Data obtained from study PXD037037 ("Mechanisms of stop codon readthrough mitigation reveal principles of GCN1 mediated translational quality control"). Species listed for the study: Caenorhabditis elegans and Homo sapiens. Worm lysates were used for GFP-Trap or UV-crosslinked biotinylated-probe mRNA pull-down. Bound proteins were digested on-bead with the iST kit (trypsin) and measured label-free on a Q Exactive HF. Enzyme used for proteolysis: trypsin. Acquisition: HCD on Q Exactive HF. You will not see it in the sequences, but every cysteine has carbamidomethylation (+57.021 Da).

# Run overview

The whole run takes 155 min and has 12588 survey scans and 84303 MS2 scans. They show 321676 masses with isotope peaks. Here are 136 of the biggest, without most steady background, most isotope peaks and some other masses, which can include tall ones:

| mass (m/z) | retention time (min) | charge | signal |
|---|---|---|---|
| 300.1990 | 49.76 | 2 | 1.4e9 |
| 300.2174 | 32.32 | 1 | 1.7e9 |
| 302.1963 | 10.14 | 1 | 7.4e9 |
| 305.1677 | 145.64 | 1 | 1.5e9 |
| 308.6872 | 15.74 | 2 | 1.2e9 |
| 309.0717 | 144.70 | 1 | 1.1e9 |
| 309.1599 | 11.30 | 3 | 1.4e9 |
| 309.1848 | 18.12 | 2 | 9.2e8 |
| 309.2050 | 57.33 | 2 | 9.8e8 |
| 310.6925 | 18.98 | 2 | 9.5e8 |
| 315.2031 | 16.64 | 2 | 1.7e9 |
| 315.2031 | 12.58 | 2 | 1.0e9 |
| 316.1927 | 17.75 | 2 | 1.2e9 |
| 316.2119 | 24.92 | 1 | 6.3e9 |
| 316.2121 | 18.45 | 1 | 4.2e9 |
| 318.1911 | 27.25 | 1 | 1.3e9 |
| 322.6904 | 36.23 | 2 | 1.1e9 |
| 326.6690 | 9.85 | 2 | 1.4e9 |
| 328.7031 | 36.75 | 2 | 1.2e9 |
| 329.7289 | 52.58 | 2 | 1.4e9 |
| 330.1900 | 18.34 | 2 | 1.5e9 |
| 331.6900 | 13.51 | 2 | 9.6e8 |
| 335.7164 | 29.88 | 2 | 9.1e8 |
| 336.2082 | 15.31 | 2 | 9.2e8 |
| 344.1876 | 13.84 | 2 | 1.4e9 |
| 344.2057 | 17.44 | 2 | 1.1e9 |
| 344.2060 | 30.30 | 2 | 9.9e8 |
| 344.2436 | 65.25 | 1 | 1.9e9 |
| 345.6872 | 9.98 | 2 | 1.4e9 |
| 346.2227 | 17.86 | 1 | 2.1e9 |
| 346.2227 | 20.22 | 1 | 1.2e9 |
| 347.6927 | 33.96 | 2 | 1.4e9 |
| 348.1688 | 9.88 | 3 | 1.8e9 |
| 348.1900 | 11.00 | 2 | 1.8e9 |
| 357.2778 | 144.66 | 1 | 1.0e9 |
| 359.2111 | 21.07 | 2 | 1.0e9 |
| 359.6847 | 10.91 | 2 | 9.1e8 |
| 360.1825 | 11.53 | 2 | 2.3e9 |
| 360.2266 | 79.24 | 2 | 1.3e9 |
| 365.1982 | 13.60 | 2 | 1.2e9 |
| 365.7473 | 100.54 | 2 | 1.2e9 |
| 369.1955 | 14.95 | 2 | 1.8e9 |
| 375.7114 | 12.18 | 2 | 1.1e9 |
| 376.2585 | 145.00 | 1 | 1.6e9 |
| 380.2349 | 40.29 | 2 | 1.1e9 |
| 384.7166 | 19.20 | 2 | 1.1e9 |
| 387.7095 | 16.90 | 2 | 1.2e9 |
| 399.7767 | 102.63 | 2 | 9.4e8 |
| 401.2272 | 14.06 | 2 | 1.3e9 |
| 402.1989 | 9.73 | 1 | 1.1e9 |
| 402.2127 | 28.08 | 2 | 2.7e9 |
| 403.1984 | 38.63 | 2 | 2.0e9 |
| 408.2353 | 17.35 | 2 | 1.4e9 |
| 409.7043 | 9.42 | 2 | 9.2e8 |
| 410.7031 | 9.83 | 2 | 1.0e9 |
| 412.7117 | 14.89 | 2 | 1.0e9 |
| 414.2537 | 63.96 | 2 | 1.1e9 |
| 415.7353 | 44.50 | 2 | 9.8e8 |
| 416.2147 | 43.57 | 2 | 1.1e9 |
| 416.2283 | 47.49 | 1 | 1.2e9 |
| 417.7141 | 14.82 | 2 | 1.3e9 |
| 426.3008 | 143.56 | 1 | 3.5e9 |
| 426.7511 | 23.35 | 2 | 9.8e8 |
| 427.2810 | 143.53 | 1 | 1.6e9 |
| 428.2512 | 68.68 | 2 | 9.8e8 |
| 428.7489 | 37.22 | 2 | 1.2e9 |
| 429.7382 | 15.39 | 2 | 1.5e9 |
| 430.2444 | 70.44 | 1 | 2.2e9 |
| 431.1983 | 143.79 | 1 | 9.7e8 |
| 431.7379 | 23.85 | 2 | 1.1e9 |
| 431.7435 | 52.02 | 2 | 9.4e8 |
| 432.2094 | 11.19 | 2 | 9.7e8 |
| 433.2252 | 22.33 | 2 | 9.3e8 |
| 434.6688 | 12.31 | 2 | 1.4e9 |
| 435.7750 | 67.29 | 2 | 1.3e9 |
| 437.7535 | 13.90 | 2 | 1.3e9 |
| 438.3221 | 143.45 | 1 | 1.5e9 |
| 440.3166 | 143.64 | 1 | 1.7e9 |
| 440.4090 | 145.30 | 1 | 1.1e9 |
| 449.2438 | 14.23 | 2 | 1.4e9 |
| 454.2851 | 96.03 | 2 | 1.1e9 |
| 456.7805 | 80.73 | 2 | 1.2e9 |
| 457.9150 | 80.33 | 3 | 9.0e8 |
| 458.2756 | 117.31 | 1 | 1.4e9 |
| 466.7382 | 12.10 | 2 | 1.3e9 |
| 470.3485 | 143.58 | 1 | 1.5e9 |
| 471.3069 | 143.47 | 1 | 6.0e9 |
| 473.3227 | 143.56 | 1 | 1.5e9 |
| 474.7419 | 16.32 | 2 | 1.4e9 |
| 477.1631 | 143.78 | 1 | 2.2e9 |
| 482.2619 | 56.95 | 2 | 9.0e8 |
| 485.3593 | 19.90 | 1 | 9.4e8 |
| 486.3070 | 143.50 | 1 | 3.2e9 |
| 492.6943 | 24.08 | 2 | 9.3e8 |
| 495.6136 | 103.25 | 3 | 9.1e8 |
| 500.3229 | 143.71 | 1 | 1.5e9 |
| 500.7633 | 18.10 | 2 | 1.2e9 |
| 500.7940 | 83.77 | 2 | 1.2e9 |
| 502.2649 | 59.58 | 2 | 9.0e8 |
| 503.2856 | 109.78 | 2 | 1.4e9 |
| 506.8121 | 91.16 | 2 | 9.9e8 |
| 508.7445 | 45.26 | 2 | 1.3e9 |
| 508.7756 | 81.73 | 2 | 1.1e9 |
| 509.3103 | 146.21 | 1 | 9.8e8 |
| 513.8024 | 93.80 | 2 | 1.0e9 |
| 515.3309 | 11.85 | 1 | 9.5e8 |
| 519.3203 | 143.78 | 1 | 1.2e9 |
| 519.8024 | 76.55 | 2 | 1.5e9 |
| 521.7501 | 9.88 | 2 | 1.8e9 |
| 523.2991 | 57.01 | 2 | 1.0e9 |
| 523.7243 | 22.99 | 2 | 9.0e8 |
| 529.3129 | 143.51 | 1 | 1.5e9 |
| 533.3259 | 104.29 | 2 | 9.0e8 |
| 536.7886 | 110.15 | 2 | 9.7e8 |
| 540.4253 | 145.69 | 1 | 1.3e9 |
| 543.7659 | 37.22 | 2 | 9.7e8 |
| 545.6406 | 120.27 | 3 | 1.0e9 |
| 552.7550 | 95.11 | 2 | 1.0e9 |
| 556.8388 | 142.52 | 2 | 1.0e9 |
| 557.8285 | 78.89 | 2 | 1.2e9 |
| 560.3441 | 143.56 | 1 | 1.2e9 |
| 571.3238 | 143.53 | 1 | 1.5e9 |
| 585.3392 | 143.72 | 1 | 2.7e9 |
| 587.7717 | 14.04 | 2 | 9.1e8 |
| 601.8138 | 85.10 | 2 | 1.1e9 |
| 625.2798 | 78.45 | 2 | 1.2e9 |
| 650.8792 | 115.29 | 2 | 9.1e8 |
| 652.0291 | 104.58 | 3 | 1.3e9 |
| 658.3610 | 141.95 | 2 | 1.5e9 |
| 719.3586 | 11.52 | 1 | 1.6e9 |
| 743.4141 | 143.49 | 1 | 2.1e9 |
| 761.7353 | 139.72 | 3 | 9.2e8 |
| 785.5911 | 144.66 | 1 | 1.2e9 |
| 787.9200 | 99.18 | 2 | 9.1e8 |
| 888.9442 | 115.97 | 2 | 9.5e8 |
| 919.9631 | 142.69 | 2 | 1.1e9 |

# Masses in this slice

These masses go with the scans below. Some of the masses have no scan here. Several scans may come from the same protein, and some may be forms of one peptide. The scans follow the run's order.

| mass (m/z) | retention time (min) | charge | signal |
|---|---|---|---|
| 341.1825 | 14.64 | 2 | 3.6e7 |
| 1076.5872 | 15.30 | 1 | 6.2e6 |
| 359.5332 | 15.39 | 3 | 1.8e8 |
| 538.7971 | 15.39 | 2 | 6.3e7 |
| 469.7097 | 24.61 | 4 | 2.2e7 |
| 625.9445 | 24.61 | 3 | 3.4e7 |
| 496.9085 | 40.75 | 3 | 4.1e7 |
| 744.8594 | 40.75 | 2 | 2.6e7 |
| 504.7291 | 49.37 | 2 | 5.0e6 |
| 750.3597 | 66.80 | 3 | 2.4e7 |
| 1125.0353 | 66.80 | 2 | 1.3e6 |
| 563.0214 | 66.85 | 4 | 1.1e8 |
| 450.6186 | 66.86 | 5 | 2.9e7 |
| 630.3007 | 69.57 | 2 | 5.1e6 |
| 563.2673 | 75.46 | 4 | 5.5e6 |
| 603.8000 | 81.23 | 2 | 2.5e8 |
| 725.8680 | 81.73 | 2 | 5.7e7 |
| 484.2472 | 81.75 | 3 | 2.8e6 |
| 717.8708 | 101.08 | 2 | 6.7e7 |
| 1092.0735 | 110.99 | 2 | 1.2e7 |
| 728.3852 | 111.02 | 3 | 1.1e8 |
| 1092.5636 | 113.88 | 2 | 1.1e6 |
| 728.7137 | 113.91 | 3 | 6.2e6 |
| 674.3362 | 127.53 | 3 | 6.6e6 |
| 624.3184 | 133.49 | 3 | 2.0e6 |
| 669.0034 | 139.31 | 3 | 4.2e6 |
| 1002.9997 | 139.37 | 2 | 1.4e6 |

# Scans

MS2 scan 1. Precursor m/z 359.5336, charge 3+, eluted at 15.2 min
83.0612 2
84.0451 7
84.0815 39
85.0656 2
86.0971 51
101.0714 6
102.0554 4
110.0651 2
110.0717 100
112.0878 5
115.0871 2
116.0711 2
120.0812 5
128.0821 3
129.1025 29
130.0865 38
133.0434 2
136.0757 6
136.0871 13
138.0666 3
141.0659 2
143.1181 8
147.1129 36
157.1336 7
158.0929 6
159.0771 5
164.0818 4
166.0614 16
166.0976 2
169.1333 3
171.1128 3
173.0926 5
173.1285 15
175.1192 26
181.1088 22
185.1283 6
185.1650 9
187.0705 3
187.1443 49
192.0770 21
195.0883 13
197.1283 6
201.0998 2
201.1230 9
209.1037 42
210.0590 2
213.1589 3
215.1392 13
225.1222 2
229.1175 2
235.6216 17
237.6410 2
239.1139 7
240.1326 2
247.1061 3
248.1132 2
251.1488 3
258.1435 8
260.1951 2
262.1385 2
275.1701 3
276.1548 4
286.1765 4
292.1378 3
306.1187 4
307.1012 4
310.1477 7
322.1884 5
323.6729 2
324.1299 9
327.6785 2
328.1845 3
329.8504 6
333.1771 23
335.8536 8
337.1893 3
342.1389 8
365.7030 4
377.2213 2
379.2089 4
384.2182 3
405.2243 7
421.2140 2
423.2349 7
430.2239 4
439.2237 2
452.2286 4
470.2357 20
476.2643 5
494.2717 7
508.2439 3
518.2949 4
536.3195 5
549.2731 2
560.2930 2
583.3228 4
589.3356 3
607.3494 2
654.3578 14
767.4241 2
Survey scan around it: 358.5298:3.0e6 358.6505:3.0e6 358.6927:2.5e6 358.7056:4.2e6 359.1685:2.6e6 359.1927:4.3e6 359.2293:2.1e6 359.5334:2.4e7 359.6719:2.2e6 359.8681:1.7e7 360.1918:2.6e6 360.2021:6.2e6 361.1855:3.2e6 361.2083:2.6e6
Explained peaks:
147.1129: y1 +K
276.1548: y2 +E
333.1771: y3 +G
470.2357: y4 +H
235.6216: y4^2
583.3228: y5 +L
654.3578: y6 +A
327.6785: y6^2
335.8536: y9^3 +HTL
209.1037: b2 +AH
310.1477: b3 +T
423.2349: b4 +L
494.2717: b5 +A
607.3494: b6 +L
129.1025: y1-H2O
130.0865: y1-NH3
258.1435: y2-H2O
452.2286: y4-H2O
292.1378: b3-H2O
405.2243: b4-H2O
476.2643: b5-H2O
181.1088: a2
157.1336: internal LA-CO
159.0771: internal GE-CO
185.1283: internal LA
187.0705: internal GE
187.1443: internal TL-CO
195.0883: internal HG
197.1283: internal TL-H2O
215.1392: internal TL
239.1139: internal HT
251.1488: internal LH
286.1765: internal TLA
306.1187: internal HGE-H2O
322.1884: internal ALH
324.1299: internal HGE
379.2089: internal ALHG
84.0451: imm E-H2O
84.0815: imm K-NH3
86.0971: imm L/I
102.0554: imm E
110.0717: imm H
Shortlist:
1. AHTLALHGEK	confident, 99%

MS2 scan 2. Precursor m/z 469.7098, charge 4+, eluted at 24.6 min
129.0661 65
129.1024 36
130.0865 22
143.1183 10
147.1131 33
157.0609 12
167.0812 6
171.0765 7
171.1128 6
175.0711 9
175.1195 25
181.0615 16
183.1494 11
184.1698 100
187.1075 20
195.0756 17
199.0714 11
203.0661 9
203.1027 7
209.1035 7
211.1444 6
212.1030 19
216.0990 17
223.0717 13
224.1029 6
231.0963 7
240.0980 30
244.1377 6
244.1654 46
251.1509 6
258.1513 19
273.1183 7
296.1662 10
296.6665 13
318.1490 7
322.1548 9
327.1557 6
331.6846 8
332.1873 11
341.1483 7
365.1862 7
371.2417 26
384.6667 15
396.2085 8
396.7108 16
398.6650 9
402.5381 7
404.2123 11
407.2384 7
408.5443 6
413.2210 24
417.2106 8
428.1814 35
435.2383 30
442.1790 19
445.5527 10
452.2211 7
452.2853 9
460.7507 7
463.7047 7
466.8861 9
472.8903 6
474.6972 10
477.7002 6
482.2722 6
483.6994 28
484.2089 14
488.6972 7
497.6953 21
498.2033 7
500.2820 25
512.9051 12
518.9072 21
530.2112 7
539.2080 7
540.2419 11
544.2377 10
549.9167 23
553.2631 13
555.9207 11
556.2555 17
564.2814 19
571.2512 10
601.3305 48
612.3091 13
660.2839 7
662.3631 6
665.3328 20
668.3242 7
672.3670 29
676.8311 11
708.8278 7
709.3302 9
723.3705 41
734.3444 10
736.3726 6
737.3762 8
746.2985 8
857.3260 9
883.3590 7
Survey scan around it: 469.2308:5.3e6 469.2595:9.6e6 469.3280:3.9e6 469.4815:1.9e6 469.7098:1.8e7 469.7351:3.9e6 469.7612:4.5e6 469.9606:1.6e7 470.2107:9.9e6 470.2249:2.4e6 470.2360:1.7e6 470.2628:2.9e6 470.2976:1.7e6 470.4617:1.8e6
Explained peaks:
175.1195: y1 +R
322.1548: y2 +M(+15.99)
435.2383: y3 +L
564.2814: y4 +E
665.3328: y5 +T
736.3726: y6 +A
708.8278: y11^2
472.8903: y11^3
540.2419: y13^3 +SD
371.2417: y3-CH4SO
500.2820: y4-CH4SO
601.3305: y5-CH4SO
672.3670: y6-CH4SO
676.8311: y11-CH4SO^2
240.0980: b2-H2O
857.3260: b7-NH3
709.3302: y11^2+i
Shortlist:
1. EQSDEEREHATELM(+15.99)R	probable, 90%

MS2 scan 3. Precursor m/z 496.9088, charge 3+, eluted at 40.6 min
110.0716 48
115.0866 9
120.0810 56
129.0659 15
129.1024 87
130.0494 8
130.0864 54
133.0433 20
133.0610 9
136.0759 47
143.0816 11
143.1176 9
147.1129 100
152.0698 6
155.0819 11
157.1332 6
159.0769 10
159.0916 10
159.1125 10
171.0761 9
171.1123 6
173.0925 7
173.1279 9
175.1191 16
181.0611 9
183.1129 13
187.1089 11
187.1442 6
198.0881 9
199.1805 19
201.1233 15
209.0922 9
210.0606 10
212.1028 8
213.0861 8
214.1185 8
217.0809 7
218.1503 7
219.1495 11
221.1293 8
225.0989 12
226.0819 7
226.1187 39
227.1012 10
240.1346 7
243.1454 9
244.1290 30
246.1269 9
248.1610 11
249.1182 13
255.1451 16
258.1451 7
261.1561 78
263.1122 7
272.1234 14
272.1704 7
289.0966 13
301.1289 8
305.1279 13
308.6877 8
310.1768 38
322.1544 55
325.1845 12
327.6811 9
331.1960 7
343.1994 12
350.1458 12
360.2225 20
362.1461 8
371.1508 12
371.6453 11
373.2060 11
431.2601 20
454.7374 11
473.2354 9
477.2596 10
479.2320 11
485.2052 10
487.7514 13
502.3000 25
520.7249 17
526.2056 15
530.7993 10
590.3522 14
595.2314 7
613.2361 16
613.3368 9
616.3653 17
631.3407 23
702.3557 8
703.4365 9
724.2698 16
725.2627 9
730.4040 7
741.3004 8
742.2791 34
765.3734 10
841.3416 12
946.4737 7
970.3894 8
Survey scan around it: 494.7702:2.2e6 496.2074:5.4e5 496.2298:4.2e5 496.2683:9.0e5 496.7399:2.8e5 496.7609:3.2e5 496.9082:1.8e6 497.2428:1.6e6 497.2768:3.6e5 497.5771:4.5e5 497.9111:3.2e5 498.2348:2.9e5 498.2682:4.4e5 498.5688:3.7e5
Explained peaks:
147.1129: y1 +K
261.1561: y2 +N
360.2225: y3 +V
431.2601: y4 +A
502.3000: y5 +A
631.3407: y6 +E
730.4040: y7 +V
946.4737: y9 +SE
272.1234: b4^2
129.1024: y1-H2O
130.0864: y1-NH3
243.1454: y2-H2O
244.1290: y2-NH3
343.1994: y3-NH3
613.3368: y6-H2O
225.0989: b2-H2O
226.0819: b2-NH3
526.2056: b4-NH3
263.1122: b4-H2O^2
613.2361: b5-NH3
741.3004: b6-H2O
742.2791: b6-NH3
371.1508: b6-H2O^2
371.6453: b6-NH3^2
841.3416: b7-NH3
970.3894: b8-NH3
485.2052: b8-H2O^2
520.7249: b9-H2O^2
115.0866: internal AA-CO
143.0816: internal AA
143.1176: internal AV-CO
171.1123: internal AV
214.1185: internal VN
217.0809: internal SE
301.1289: internal YH
110.0716: imm H
136.0759: imm Y
Shortlist:
1. QNYHSEVEAAVNK	confident, 99%

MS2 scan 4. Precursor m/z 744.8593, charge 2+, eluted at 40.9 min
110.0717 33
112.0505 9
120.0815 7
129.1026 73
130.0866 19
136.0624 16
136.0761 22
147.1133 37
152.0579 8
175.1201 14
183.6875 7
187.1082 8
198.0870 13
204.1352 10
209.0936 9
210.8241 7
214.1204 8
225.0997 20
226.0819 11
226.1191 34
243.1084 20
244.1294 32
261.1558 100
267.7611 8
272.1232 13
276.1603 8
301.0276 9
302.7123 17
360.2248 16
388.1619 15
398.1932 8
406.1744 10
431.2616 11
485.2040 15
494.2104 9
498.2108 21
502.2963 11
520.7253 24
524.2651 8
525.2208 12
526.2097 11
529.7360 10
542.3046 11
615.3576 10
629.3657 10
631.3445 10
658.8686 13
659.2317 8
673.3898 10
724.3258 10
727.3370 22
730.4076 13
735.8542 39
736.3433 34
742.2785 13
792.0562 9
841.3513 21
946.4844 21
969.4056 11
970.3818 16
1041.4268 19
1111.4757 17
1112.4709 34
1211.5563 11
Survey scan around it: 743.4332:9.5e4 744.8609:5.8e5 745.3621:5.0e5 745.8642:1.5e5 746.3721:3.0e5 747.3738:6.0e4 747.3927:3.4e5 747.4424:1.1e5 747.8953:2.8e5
Same neutral mass as scan 3, at another charge and at about the same time. The peaks in common include scan 3's y1, y2, y3, y4, y5, y6, y7 and y9.
Explained peaks:
147.1133: y1 +K
261.1558: y2 +N
360.2248: y3 +V
431.2616: y4 +A
502.2963: y5 +A
631.3445: y6 +E
730.4076: y7 +V
946.4844: y9 +SE
243.1084: b2 +QN
406.1744: b3 +Y
494.2104: b8^2
529.7360: b9^2 +A
129.1026: y1-H2O
130.0866: y1-NH3
244.1294: y2-NH3
225.0997: b2-H2O
226.0819: b2-NH3
388.1619: b3-H2O
525.2208: b4-H2O
526.2097: b4-NH3
742.2785: b6-NH3
841.3513: b7-NH3
969.4056: b8-H2O
970.3818: b8-NH3
485.2040: b8-H2O^2
1041.4268: b9-NH3
520.7253: b9-H2O^2
1111.4757: b10-H2O
1112.4709: b10-NH3
735.8542: parent-H2O^2
736.3433: parent-NH3^2
214.1204: internal VN
272.1232: internal EAA
110.0717: imm H
136.0761: imm Y
Shortlist:
1. QNYHSEVEAAVNK	confident, 99%

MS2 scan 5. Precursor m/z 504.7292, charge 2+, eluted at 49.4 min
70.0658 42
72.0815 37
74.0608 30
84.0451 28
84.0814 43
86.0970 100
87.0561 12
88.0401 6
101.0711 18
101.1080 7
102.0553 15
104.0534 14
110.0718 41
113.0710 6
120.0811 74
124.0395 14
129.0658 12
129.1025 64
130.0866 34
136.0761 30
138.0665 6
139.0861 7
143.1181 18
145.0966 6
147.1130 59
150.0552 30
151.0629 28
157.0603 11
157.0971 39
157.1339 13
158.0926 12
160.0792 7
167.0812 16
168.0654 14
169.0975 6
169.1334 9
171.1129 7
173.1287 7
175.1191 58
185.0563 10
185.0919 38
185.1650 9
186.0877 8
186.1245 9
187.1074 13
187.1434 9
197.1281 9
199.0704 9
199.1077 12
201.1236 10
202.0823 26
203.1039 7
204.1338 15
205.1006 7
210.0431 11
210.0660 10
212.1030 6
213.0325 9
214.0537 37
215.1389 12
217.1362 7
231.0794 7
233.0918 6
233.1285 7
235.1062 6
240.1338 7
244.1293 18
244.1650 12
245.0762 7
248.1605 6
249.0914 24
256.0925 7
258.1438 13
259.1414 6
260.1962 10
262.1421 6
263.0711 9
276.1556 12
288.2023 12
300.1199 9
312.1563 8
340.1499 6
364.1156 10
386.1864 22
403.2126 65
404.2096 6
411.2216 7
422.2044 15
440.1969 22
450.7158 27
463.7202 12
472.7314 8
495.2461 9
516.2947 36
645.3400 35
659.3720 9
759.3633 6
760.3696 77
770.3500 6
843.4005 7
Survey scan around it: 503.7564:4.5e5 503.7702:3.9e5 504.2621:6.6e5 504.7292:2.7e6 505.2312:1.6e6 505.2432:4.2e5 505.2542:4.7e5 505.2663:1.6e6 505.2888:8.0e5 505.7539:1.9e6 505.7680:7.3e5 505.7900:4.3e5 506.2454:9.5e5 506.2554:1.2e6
Explained peaks:
175.1191: y1 +R
403.2126: y3 +PM
516.2947: y4 +L
645.3400: y5 +E
760.3696: y6 +D
249.0914: b2 +TM(+15.99)
364.1156: b3 +D
158.0926: y1-NH3
386.1864: y3-NH3
843.4005: y7-CH4SO
185.0919: b2-CH4SO
231.0794: b2-H2O
300.1199: b3-CH4SO
74.0608: a1
472.7314: parent-CH4SO^2
70.0658: imm P
84.0451: imm E-H2O
86.0970: imm L/I
88.0401: imm D
102.0553: imm E
104.0534: imm M
Shortlist:
1. TM(+15.99)DELPMR	confident, 99%

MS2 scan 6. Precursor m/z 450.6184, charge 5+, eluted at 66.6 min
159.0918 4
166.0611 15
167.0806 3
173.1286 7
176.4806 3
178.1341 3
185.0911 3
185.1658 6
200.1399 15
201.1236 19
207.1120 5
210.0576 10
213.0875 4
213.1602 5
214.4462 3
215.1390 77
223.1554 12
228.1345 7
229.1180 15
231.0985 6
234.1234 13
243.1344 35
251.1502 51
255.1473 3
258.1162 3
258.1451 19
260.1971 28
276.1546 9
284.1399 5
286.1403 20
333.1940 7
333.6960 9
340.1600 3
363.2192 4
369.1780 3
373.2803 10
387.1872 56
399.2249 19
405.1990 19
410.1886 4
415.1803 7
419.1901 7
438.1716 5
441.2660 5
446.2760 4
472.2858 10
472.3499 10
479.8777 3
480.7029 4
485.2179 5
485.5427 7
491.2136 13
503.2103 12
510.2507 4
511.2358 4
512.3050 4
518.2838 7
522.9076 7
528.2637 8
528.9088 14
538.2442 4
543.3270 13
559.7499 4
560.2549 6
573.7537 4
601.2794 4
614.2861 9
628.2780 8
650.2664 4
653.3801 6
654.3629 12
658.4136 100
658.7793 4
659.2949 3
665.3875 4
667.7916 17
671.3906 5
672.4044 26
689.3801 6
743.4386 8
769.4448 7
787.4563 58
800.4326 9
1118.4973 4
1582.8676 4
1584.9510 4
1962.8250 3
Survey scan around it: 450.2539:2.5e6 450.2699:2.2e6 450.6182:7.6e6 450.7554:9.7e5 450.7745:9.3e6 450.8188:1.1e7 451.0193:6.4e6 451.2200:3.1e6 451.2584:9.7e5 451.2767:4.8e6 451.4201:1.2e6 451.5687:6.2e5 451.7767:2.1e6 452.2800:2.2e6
Explained peaks:
276.1546: y2 +EK
405.1990: y3 +E
518.2838: y4 +I
251.1502: b2 +LH
1118.4973: b11
559.7499: b11^2
628.2780: b12^2 +H
419.1901: b12^3
528.9088: b15^3 +LTD
258.1451: y2-H2O
387.1872: y3-H2O
223.1554: a2
438.1716: internal HNDA
Shortlist:
1. LHSTAGNHNDAHLTDFIEEK	probable, 90%

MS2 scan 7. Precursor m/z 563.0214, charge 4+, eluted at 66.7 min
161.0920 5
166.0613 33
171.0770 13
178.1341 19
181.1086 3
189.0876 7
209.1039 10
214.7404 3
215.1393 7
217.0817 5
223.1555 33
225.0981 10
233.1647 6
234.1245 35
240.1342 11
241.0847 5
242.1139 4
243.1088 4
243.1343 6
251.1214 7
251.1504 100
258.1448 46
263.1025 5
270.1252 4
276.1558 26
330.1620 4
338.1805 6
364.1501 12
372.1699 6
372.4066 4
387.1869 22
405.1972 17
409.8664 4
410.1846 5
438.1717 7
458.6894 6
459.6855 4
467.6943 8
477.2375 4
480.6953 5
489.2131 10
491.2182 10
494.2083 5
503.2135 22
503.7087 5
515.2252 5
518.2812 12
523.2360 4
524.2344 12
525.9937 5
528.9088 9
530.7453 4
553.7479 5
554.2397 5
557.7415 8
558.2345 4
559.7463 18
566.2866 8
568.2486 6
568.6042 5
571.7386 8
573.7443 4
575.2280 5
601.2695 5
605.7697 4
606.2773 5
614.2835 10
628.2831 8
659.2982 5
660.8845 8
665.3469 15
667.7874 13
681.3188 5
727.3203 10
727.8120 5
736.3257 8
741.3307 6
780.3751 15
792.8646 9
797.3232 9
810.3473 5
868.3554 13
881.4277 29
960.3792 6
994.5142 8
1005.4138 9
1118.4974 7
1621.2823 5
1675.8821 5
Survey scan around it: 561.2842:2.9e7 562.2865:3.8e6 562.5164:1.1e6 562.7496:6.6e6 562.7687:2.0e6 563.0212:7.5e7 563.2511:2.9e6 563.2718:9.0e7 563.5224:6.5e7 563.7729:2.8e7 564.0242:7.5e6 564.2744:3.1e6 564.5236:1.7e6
The same neutral mass as scan 6, in a different charge state and at about the same time. Recurring here: that scan's b2, b11, b11^2, b12^2, b15^3, y2, y3 and y4.
Explained peaks:
276.1558: y2 +EK
405.1972: y3 +E
518.2812: y4 +I
665.3469: y5 +F
780.3751: y6 +D
881.4277: y7 +T
994.5142: y8 +L
566.2866: y9^2 +H
251.1504: b2 +LH
338.1805: b3 +S
681.3188: b7
524.2344: b10^2 +HND
1118.4974: b11 +A
559.7463: b11^2
628.2831: b12^2 +H
792.8646: b15^2 +LTD
528.9088: b15^3
258.1448: y2-H2O
387.1869: y3-H2O
515.2252: b10-H2O^2
223.1555: a2
161.0920: internal ST-CO
171.0770: internal ST-H2O
181.1086: internal AH-CO
189.0876: internal ST
209.1039: internal AH
215.1393: internal LT
217.0817: internal TD
225.0981: internal HS
243.1088: internal AGN
243.1343: internal IE
263.1025: internal DF
364.1501: internal TDF
438.1717: internal HNDA
Shortlist:
1. LHSTAGNHNDAHLTDFIEEK	confident, 99%

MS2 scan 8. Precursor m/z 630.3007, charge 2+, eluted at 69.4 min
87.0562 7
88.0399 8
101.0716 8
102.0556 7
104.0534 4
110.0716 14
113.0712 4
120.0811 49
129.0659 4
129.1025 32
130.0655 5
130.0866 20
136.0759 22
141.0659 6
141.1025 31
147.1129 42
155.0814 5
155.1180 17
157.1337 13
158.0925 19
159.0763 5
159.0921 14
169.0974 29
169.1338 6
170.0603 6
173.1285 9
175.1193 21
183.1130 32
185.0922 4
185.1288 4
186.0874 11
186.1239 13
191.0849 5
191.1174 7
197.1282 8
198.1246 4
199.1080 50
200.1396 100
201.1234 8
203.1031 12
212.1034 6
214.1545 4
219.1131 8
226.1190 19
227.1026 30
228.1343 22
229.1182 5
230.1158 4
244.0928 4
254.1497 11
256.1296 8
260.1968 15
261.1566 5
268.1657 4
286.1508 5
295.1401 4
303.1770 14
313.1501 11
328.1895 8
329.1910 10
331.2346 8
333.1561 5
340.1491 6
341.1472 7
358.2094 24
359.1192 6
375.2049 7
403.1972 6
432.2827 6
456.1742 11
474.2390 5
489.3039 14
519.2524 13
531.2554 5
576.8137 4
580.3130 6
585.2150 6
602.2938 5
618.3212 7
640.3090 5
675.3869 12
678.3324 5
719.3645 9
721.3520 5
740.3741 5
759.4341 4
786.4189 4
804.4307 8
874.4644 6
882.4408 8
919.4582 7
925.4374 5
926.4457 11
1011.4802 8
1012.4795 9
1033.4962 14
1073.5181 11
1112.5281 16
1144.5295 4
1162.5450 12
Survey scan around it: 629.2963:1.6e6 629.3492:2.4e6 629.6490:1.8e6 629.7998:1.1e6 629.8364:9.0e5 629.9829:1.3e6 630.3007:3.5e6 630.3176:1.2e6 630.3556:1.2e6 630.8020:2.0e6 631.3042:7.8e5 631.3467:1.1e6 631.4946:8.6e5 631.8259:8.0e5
Explained peaks:
147.1129: y1 +K
260.1968: y2 +L
331.2346: y3 +A
432.2827: y4 +T
489.3039: y5 +G
675.3869: y6 +W
804.4307: y7 +E
919.4582: y8 +D
1033.4962: y9 +N
1162.5450: y10 +E
227.1026: b2 +PE
341.1472: b3 +N
456.1742: b4 +D
585.2150: b5 +E
129.1025: y1-H2O
130.0866: y1-NH3
329.1910: y6-H2O^2
786.4189: y7-H2O
1144.5295: y10-H2O
199.1080: a2
313.1501: a3
212.1034: internal GTA-H2O
230.1158: internal GTA
359.1192: internal END
87.0562: imm N
88.0399: imm D
102.0556: imm E
159.0921: imm W
Shortlist:
1. PENDEWGTALK	confident, 99%

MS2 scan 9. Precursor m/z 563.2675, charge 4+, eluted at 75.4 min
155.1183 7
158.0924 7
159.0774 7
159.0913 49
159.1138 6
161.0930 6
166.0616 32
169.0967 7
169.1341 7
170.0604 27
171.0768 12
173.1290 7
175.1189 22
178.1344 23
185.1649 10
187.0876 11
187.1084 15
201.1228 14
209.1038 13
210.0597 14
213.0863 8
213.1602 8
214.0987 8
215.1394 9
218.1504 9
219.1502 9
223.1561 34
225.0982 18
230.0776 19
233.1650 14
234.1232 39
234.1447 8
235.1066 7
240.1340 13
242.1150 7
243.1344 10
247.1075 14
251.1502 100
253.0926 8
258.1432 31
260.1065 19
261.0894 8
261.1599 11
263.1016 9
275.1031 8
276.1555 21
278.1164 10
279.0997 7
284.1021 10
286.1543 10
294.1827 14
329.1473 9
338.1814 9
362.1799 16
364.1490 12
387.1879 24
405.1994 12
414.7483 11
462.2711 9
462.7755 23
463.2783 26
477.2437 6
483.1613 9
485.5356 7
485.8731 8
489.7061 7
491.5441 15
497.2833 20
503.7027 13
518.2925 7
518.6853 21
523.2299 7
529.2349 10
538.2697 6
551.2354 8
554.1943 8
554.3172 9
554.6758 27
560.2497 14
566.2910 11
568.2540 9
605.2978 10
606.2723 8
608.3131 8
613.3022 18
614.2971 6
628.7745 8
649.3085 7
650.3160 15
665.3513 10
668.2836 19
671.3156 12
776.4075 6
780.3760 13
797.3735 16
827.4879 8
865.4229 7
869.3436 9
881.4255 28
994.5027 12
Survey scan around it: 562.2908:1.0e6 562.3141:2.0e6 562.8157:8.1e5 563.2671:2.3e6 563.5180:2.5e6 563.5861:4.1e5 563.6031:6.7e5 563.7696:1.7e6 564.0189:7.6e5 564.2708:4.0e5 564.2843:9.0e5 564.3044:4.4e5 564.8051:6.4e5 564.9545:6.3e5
Explained peaks:
276.1555: y2 +EK
405.1994: y3 +E
665.3513: y5 +FI
780.3760: y6 +D
881.4255: y7 +T
994.5027: y8 +L
566.2910: y9^2 +H
251.1502: b2 +LH
338.1814: b3 +S
560.2497: b11^2
628.7745: b12^2 +H
529.2349: b15^3 +LTD
258.1432: y2-H2O
387.1879: y3-H2O
650.3160: y11-H2O^2
551.2354: b11-H2O^2
223.1561: a2
364.1490: internal TDF
Shortlist:
1. LHSTAGNHN(+0.98)DAHLTDFIEEK	possible, 45%
2. LHSTAGN(+0.98)HNDAHLTDFIEEK	possible, 40%
3. none of these	unlikely, 15%
Too few site-determining ions to place the modification firmly.

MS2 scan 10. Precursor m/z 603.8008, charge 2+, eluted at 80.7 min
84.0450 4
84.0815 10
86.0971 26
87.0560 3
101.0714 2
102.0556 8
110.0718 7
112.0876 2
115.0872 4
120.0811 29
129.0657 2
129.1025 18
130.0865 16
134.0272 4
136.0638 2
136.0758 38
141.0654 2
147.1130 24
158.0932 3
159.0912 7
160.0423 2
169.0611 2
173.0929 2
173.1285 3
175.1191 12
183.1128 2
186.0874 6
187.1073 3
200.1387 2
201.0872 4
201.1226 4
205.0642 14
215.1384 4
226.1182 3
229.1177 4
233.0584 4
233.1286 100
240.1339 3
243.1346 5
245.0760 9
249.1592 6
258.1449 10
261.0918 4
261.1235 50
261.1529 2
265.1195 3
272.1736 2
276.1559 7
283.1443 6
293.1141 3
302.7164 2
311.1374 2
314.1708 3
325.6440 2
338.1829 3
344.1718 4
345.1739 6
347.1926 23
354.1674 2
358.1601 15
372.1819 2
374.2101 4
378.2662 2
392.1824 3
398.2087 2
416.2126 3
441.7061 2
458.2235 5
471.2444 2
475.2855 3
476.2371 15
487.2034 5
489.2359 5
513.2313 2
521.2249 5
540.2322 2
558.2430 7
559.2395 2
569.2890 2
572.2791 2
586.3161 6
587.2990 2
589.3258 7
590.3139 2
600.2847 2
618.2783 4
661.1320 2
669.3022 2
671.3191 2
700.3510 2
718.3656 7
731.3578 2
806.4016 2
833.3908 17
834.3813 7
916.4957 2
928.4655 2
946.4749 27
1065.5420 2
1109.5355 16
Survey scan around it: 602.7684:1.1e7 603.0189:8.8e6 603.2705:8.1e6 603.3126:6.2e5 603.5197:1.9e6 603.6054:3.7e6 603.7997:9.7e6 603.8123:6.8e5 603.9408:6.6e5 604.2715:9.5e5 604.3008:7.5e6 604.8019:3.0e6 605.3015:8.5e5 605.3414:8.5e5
Explained peaks:
147.1130: y1 +K
276.1559: y2 +E
347.1926: y3 +A
476.2371: y4 +E
589.3258: y5 +I
718.3656: y6 +E
833.3908: y7 +D
946.4749: y8 +L
1109.5355: y9 +Y
261.1235: b2 +PY
374.2101: b3 +L
489.2359: b4 +D
618.2783: b5 +E
731.3578: b6 +I
129.1025: y1-H2O
130.0865: y1-NH3
258.1449: y2-H2O
458.2235: y4-H2O
700.3510: y6-H2O
928.4655: y8-H2O
233.1286: a2
173.0929: internal EA-CO
201.0872: internal EA
201.1226: internal LD-CO
215.1384: internal EI-CO
229.1177: internal LD
243.1346: internal EI
245.0760: internal DE
314.1708: internal IEA
358.1601: internal LDE
392.1824: internal YLD
471.2444: internal LDEI
487.2034: internal DEIE
521.2249: internal YLDE
84.0450: imm E-H2O
84.0815: imm K-NH3
86.0971: imm L/I
102.0556: imm E
136.0758: imm Y
Shortlist:
1. PYLDEIEAEK	confident, 99%

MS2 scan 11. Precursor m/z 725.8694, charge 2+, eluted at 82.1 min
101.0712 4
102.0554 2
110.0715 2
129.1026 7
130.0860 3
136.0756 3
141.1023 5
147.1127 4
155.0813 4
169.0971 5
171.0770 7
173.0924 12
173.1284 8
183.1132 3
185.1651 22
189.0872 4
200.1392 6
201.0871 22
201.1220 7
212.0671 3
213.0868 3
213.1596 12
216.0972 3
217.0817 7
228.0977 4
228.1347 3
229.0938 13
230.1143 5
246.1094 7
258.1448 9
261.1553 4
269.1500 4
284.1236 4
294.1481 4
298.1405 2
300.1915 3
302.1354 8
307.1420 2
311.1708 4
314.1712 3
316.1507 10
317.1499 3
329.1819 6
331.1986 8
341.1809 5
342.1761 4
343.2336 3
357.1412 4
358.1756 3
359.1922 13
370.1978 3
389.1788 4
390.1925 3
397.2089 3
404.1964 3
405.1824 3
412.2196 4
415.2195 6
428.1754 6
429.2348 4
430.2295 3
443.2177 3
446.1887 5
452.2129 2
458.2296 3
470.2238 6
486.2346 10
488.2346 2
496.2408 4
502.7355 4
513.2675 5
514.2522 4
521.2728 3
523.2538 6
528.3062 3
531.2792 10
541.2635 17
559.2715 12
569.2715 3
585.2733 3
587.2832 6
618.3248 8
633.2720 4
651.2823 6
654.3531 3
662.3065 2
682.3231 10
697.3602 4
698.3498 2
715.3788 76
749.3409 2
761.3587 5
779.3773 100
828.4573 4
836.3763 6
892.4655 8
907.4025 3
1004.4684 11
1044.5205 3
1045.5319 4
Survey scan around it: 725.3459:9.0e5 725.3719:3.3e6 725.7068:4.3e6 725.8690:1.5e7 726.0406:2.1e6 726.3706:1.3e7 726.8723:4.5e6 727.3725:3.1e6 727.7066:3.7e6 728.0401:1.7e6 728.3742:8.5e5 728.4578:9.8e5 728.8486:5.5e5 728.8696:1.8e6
Explained peaks:
147.1127: y1 +K
294.1481: y2 +M(+15.99)
585.2733: y4 +YQ
682.3231: y5 +P
779.3773: y6 +P
390.1925: y6^2
892.4655: y7 +I
201.0871: b2 +AE
302.1354: b3 +T
446.1887: b5 +SG
559.2715: b6 +L
129.1026: y1-H2O
130.0860: y1-NH3
404.1964: y3-H2O
405.1824: y3-NH3
521.2728: y4-CH4SO
618.3248: y5-CH4SO
715.3788: y6-CH4SO
828.4573: y7-CH4SO
1045.5319: y9-NH3
284.1236: b3-H2O
428.1754: b5-H2O
541.2635: b6-H2O
654.3531: b7-H2O
173.0924: a2
531.2792: a6
228.0977: internal TSG-H2O
246.1094: internal TSG
258.1448: internal SGL
358.1756: internal PPY
359.1922: internal TSGL
486.2346: internal PPYQ
633.2720: internal PPYQM(+15.99)
101.0712: imm Q
102.0554: imm E
136.0756: imm Y
Shortlist:
1. AETSGLIPPYQM(+15.99)K	confident, 99%

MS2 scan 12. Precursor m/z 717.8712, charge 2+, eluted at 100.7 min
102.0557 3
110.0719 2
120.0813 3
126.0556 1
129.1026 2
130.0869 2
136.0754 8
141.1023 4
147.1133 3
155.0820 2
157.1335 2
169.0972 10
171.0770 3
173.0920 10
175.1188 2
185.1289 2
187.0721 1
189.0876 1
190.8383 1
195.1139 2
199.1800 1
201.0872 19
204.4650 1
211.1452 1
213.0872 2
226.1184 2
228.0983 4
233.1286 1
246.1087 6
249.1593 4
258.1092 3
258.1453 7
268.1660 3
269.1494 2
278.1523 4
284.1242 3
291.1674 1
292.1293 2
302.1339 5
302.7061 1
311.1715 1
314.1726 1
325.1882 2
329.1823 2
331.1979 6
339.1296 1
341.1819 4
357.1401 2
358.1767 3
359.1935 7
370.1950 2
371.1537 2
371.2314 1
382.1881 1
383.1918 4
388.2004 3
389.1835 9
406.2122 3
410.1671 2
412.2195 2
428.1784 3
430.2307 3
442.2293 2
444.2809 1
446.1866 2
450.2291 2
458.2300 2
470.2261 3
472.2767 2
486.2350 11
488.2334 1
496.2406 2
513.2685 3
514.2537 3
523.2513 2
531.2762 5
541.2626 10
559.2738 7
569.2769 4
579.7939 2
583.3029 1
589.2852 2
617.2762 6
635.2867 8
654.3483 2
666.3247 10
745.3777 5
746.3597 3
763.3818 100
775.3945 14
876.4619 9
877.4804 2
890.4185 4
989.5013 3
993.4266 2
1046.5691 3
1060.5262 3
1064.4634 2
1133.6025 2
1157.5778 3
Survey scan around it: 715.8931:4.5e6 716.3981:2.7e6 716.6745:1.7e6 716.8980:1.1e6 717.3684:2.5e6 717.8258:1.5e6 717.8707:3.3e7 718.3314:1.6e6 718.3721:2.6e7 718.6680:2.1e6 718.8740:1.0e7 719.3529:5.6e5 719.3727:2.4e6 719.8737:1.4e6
Compared with scan 11, this peptide measures about 16.00 Da lighter. Shared peaks include scan 11's b2, b3, b5, b6 and y1. Shifted by that mass, divided by the ion's charge: scan 11's y2 to 278.1523, y4 to 569.2769, y5 to 666.3247, y6 to 763.3818, y6^2 to 382.1881.
Explained peaks:
147.1133: y1 +K
278.1523: y2 +M
406.2122: y3 +Q
569.2769: y4 +Y
666.3247: y5 +P
763.3818: y6 +P
382.1881: y6^2
876.4619: y7 +I
1046.5691: y9 +GL
1133.6025: y10 +S
201.0872: b2 +AE
302.1339: b3 +T
446.1866: b5 +SG
559.2738: b6 +L
1157.5778: b11
129.1026: y1-H2O
130.0869: y1-NH3
388.2004: y3-H2O
389.1835: y3-NH3
746.3597: y6-NH3
284.1242: b3-H2O
371.1537: b4-H2O
428.1784: b5-H2O
541.2626: b6-H2O
654.3483: b7-H2O
173.0920: a2
531.2762: a6
171.0770: internal TS-H2O
189.0876: internal TS
195.1139: internal PP
211.1452: internal IP
228.0983: internal TSG-H2O
246.1087: internal TSG
258.1453: internal SGL
292.1293: internal YQ
358.1767: internal PPY
359.1935: internal TSGL
371.2314: internal SGLI
486.2350: internal PPYQ
617.2762: internal PPYQM
102.0557: imm E
136.0754: imm Y
Shortlist:
1. AETSGLIPPYQMK	confident, 99%

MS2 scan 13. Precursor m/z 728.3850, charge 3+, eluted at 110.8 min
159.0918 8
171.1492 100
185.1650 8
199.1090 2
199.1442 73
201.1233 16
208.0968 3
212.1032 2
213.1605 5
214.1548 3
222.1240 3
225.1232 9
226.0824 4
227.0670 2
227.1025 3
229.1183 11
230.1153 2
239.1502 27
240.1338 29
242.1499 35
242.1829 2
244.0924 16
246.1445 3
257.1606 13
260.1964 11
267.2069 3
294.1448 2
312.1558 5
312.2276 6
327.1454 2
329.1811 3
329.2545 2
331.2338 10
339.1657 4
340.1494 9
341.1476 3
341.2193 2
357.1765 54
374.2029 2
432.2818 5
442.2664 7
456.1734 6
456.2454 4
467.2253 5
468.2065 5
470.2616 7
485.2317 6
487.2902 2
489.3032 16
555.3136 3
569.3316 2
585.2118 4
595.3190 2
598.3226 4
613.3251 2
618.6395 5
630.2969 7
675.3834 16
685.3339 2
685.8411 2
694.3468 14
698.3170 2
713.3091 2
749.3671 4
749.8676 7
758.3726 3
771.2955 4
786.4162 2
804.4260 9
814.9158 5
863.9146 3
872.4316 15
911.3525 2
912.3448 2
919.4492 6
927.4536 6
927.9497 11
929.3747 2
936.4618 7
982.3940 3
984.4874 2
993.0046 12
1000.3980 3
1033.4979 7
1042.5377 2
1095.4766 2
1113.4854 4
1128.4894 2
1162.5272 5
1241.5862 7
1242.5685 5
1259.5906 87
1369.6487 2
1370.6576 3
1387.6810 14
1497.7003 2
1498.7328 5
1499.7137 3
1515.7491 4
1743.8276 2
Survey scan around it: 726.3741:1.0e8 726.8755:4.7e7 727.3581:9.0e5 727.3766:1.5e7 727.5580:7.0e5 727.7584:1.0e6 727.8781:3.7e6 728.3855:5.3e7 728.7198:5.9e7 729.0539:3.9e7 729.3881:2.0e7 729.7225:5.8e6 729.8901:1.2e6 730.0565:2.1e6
Against scan 8, the neutral mass is about 923.55 Da heavier. Recurring here: scan 8's y3, y4, y5, y6, y7, y8, y9 and y10.
Explained peaks:
260.1964: y2 +LK
331.2338: y3 +A
432.2818: y4 +T
489.3032: y5 +G
675.3834: y6 +W
804.4260: y7 +E
919.4492: y8 +D
1033.4979: y9 +N
1162.5272: y10 +E
1259.5906: y11 +P
630.2969: y11^2
1387.6810: y12 +K
694.3468: y12^2
1515.7491: y13 +Q
758.3726: y13^2
814.9158: y14^2 +I
872.4316: y15^2 +D
936.4618: y16^2 +Q
993.0046: y17^2 +L
1042.5377: y18^2 +V
199.1442: b2 +VV
312.2276: b3 +L
555.3136: b5 +QD
786.4162: y7-H2O
1241.5862: y11-H2O
1242.5685: y11-NH3
1370.6576: y12-NH3
685.3339: y12-H2O^2
685.8411: y12-NH3^2
1498.7328: y13-NH3
749.3671: y13-H2O^2
749.8676: y13-NH3^2
863.9146: y15-NH3^2
927.4536: y16-H2O^2
927.9497: y16-NH3^2
984.4874: y17-NH3^2
171.1492: a2
185.1650: internal VL-CO
199.1090: internal PE-CO
201.1233: internal DI-CO
212.1032: internal GTA-H2O
213.1605: internal VL
214.1548: internal LQ-CO
227.1025: internal PE
229.1183: internal DI
230.1153: internal GTA
242.1499: internal LQ
244.0924: internal QD
257.1606: internal QK
341.1476: internal PEN
341.2193: internal VLQ
357.1765: internal LQD
456.1734: internal PEND
456.2454: internal VLQD
470.2616: internal LQDI
485.2317: internal QDIQ
585.2118: internal PENDE
771.2955: internal PENDEW
159.0918: imm W
Shortlist:
1. VVLQDIQKPENDEWGTALK	confident, 99%

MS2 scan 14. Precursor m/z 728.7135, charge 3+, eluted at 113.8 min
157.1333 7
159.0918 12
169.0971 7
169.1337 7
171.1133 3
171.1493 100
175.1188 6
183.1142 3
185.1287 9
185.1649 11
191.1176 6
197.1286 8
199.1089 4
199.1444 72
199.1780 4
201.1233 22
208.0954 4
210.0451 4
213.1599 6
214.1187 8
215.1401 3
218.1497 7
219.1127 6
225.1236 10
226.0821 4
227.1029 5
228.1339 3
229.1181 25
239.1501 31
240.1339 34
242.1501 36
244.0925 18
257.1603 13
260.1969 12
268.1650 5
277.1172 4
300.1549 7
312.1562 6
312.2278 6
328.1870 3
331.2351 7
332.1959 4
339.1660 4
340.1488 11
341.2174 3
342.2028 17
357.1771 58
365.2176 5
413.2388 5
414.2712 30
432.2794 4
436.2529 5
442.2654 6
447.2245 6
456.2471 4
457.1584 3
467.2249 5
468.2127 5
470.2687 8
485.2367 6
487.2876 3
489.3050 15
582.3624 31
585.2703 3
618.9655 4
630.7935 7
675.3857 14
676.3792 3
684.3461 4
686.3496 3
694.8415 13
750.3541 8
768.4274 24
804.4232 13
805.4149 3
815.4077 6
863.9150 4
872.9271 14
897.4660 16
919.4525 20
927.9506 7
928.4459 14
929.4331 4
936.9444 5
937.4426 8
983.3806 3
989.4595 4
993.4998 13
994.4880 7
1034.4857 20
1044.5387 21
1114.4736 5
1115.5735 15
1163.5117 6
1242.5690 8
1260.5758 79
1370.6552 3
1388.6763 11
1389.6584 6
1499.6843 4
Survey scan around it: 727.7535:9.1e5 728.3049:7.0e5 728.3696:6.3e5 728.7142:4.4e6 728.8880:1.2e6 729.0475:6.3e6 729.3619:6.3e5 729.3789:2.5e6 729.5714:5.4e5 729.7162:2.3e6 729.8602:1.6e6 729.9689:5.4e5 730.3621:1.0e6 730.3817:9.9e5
Relative to scan 13, this peptide measures about 0.99 Da heavier. Shared peaks include that scan's b3, y2, y3, y4, y5, y6, y7 and y8. Shifted by that mass, divided by the ion's charge: that scan's y9 to 1034.4857, y10 to 1163.5117, y11 to 1260.5758, y11^2 to 630.7935, y12 to 1388.6763.
Explained peaks:
260.1969: y2 +LK
331.2351: y3 +A
432.2794: y4 +T
489.3050: y5 +G
675.3857: y6 +W
804.4232: y7 +E
919.4525: y8 +D
1034.4857: y9 +N(+0.98)
1163.5117: y10 +E
1260.5758: y11 +P
630.7935: y11^2
1388.6763: y12 +K
694.8415: y12^2
815.4077: y14^2 +IQ
872.9271: y15^2 +D
936.9444: y16^2 +Q
993.4998: y17^2 +L
199.1444: b2 +VV
312.2278: b3 +L
414.2712: y4-H2O
1242.5690: y11-H2O
1370.6552: y12-H2O
1499.6843: y13-NH3
750.3541: y13-NH3^2
863.9150: y15-H2O^2
927.9506: y16-H2O^2
928.4459: y16-NH3^2
171.1493: a2
157.1333: internal AL-CO
185.1287: internal AL
185.1649: internal VL-CO
199.1089: internal PE-CO
201.1233: internal DI-CO
213.1599: internal VL
227.1029: internal PE
229.1181: internal DI
242.1501: internal LQ
244.0925: internal QD
257.1603: internal QK
341.2174: internal VLQ
357.1771: internal LQD
456.2471: internal VLQD
457.1584: internal PEN(+0.98)D
485.2367: internal QDIQ
159.0918: imm W
937.4426: y16^2+i
Shortlist:
1. VVLQDIQKPEN(+0.98)DEWGTALK	confident, 99%

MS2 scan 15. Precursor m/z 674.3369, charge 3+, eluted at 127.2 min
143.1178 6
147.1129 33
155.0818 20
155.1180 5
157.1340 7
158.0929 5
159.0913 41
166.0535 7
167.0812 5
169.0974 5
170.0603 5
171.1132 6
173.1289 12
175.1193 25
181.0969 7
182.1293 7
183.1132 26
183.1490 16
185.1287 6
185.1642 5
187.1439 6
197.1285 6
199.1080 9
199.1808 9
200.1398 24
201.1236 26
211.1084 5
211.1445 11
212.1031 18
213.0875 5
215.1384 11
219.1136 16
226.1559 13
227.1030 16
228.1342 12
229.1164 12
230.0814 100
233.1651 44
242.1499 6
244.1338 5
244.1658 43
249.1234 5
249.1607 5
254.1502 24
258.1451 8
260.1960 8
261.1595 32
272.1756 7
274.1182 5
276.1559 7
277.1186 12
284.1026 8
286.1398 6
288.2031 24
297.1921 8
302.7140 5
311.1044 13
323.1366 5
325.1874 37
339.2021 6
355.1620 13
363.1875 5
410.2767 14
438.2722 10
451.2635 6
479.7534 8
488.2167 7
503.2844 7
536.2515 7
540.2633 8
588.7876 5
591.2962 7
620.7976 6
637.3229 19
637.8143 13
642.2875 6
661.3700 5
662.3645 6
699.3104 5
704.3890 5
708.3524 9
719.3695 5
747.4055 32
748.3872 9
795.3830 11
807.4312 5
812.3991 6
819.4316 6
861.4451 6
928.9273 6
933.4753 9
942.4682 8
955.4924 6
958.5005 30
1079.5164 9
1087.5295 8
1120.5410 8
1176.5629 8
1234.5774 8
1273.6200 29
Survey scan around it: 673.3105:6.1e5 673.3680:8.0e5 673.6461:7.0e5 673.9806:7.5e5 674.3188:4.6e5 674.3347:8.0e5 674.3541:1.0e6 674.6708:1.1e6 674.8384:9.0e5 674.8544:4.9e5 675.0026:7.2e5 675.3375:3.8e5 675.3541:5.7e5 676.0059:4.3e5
Explained peaks:
147.1129: y1 +K
276.1559: y2 +E
363.1875: y3 +S
708.3524: y6 +PFT
795.3830: y7 +S
1176.5629: y10 +PHF
588.7876: y10^2
1273.6200: y11 +P
637.3229: y11^2
807.4312: y15^2
311.1044: b2 +YM(+15.99)
942.4682: b9
1079.5164: b10 +H
540.2633: b10^2
258.1451: y2-H2O
928.9273: b17-H2O^2
Shortlist:
1. YM(+15.99)PGVALPPHFSPFTSEK	probable, 90%

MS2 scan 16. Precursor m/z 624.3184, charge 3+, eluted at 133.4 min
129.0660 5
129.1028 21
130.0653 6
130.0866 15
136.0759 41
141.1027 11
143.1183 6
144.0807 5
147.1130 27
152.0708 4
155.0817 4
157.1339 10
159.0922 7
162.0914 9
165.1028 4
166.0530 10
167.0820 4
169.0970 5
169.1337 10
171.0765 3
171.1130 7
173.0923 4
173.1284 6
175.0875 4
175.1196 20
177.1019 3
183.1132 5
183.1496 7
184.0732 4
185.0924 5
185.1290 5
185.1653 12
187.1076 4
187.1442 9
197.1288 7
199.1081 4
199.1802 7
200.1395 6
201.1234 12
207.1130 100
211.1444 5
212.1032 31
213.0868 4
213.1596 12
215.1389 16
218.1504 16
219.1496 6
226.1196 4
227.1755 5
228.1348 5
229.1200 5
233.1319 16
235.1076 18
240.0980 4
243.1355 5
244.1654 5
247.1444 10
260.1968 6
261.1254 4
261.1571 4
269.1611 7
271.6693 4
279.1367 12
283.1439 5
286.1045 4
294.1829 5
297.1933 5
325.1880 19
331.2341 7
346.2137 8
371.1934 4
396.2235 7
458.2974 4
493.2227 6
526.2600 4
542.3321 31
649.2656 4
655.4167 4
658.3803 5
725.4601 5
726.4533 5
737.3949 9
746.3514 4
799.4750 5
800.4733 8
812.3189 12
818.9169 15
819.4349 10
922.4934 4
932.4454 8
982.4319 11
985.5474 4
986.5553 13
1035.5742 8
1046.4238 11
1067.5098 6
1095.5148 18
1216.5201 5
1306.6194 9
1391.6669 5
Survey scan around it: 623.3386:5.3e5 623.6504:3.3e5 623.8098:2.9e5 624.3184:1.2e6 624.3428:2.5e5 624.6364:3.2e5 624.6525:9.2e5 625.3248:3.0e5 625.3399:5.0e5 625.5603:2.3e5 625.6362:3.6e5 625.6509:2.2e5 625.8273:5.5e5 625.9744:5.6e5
Explained peaks:
147.1130: y1 +K
218.1504: y2 +A
331.2341: y3 +I
542.3321: y5 +PN
271.6693: y5^2
655.4167: y6 +L
726.4533: y7 +A
737.3949: y13^2
818.9169: y14^2 +Y
235.1076: b2 +SF
1046.4238: b8
1216.5201: b10 +VA
129.1028: y1-H2O
130.0866: y1-NH3
200.1395: y2-H2O
201.1234: y2-NH3
207.1130: a2
325.1880: internal LPN
396.2235: internal ALPN
136.0759: imm Y
Shortlist:
1. SFYFDRDDVALPNIAK	confident, 99%

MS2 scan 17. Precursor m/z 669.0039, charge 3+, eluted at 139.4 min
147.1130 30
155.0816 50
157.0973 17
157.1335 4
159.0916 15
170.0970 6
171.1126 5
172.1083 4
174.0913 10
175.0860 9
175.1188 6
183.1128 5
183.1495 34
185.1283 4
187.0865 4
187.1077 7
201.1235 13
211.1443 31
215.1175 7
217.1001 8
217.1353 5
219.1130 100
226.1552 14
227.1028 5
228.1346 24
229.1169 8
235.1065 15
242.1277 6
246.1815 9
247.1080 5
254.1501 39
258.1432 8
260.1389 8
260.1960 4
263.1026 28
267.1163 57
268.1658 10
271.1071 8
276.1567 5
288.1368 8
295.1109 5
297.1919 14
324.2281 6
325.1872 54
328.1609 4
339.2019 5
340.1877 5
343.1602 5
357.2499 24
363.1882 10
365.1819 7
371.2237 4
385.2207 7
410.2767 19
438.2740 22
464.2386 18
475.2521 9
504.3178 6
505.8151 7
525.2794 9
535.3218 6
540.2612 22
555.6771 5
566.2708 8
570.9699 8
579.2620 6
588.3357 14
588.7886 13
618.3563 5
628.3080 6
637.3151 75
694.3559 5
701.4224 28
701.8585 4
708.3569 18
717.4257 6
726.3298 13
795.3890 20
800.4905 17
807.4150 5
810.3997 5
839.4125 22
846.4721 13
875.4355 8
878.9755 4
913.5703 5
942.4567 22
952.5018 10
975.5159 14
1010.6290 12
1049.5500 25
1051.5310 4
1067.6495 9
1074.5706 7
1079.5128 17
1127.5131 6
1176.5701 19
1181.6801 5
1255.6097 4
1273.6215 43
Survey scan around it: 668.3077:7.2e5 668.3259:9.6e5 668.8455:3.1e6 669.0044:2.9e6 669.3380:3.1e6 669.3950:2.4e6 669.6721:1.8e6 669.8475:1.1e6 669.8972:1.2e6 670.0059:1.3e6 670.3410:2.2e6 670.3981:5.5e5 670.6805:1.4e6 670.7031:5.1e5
Against scan 15, the neutral mass is about 16.00 Da lighter. Shared peaks include scan 15's y3, y6, y7, y10, y10^2, y11, y11^2 and y15^2. Moved by the same mass: that scan's b2 to 295.1109.
Explained peaks:
147.1130: y1 +K
276.1567: y2 +E
363.1882: y3 +S
464.2386: y4 +T
708.3569: y6 +PF
795.3890: y7 +S
942.4567: y8 +F
1079.5128: y9 +H
540.2612: y9^2
1176.5701: y10 +P
588.7886: y10^2
1273.6215: y11 +P
637.3151: y11^2
807.4150: y15^2
570.9699: y16^3 +P
295.1109: b2 +YM
258.1432: y2-H2O
1255.6097: y11-H2O
628.3080: y11-H2O^2
267.1163: a2
228.1346: internal GVA
254.1501: internal PGV
325.1872: internal PGVA
438.2740: internal PGVAL
535.3218: internal PGVALP
566.2708: internal PPHFS
Shortlist:
1. YMPGVALPPHFSPFTSEK	confident, 99%
Probable co-eluting peptide: FDVEEVNFPLK, charge 2, m/z 668.84; its peaks: y2 260.1960, b2 263.1026, y3 357.2499, y4 504.3178, y6 717.4257, y7 846.4721, y8 975.5159

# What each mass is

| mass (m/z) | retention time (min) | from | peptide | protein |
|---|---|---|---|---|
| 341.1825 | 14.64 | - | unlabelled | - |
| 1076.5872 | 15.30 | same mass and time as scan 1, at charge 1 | AHTLALHGEK | Cytochrome b-c1 complex subunit 7 (Q9N5E4) |
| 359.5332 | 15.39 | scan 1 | AHTLALHGEK | Cytochrome b-c1 complex subunit 7 (Q9N5E4) |
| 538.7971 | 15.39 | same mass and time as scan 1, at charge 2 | AHTLALHGEK | Cytochrome b-c1 complex subunit 7 (Q9N5E4) |
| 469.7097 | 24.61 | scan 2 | EQSDEEREHATELM(+15.99)R | ftn-2 |
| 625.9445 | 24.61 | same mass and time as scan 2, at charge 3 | EQSDEEREHATELM(+15.99)R | ftn-2 |
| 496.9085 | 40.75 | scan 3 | QNYHSEVEAAVNK | ftn-2 |
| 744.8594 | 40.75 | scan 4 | QNYHSEVEAAVNK | ftn-2 |
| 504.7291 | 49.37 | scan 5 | TM(+15.99)DELPMR | lpd-7 |
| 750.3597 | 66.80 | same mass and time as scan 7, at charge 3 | LHSTAGNHNDAHLTDFIEEK | ftn-2 |
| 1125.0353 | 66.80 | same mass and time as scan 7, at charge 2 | LHSTAGNHNDAHLTDFIEEK | ftn-2 |
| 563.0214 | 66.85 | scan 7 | LHSTAGNHNDAHLTDFIEEK | ftn-2 |
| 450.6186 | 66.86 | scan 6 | LHSTAGNHNDAHLTDFIEEK | ftn-2 |
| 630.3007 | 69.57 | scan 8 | PENDEWGTALK | ftn-2 |
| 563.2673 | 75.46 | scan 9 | LHSTAGNHN(+0.98)DAHLTDFIEEK (site uncertain) | ftn-2 |
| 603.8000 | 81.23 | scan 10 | PYLDEIEAEK | Cytochrome b-c1 complex subunit 7 (Q9N5E4) |
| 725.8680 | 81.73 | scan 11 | AETSGLIPPYQM(+15.99)K | Cytochrome b-c1 complex subunit 7 (Q9N5E4) |
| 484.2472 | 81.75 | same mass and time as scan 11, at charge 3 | AETSGLIPPYQM(+15.99)K | Cytochrome b-c1 complex subunit 7 (Q9N5E4) |
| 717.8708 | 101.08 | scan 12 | AETSGLIPPYQMK | Cytochrome b-c1 complex subunit 7 (Q9N5E4) |
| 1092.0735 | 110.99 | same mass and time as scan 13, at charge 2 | VVLQDIQKPENDEWGTALK | ftn-2 |
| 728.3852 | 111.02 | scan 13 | VVLQDIQKPENDEWGTALK | ftn-2 |
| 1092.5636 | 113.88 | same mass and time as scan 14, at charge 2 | VVLQDIQKPEN(+0.98)DEWGTALK | ftn-2 |
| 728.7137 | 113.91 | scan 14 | VVLQDIQKPEN(+0.98)DEWGTALK | ftn-2 |
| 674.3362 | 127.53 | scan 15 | YM(+15.99)PGVALPPHFSPFTSEK | lpd-7 |
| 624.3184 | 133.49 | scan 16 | SFYFDRDDVALPNIAK | ftn-2 |
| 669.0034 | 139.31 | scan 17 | YMPGVALPPHFSPFTSEK | lpd-7 |
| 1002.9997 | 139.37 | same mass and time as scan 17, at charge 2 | YMPGVALPPHFSPFTSEK | lpd-7 |

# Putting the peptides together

- Scans 1, 10, 11 and 12: 3 peptides of Cytochrome b-c1 complex subunit 7 (CELE_T02H6.11, Q9N5E4). These scans cover residues 76-85, 103-112 and 116-128 of its 130 residues.
- Scans 2, 3, 4, 6, 7, 8, 9, 13, 14 and 16: 6 peptides of Ferritin (ftn-2, Q9TYS3). These scans cover residues 6-18, 34-49, 53-67, 76-94 and 113-132 of its 170 residues.
- Scans 5, 15 and 17: 2 peptides of Pescadillo homolog (lpd-7, Q95Y89). These scans cover residues 396-413 and 443-450 of its 531 residues.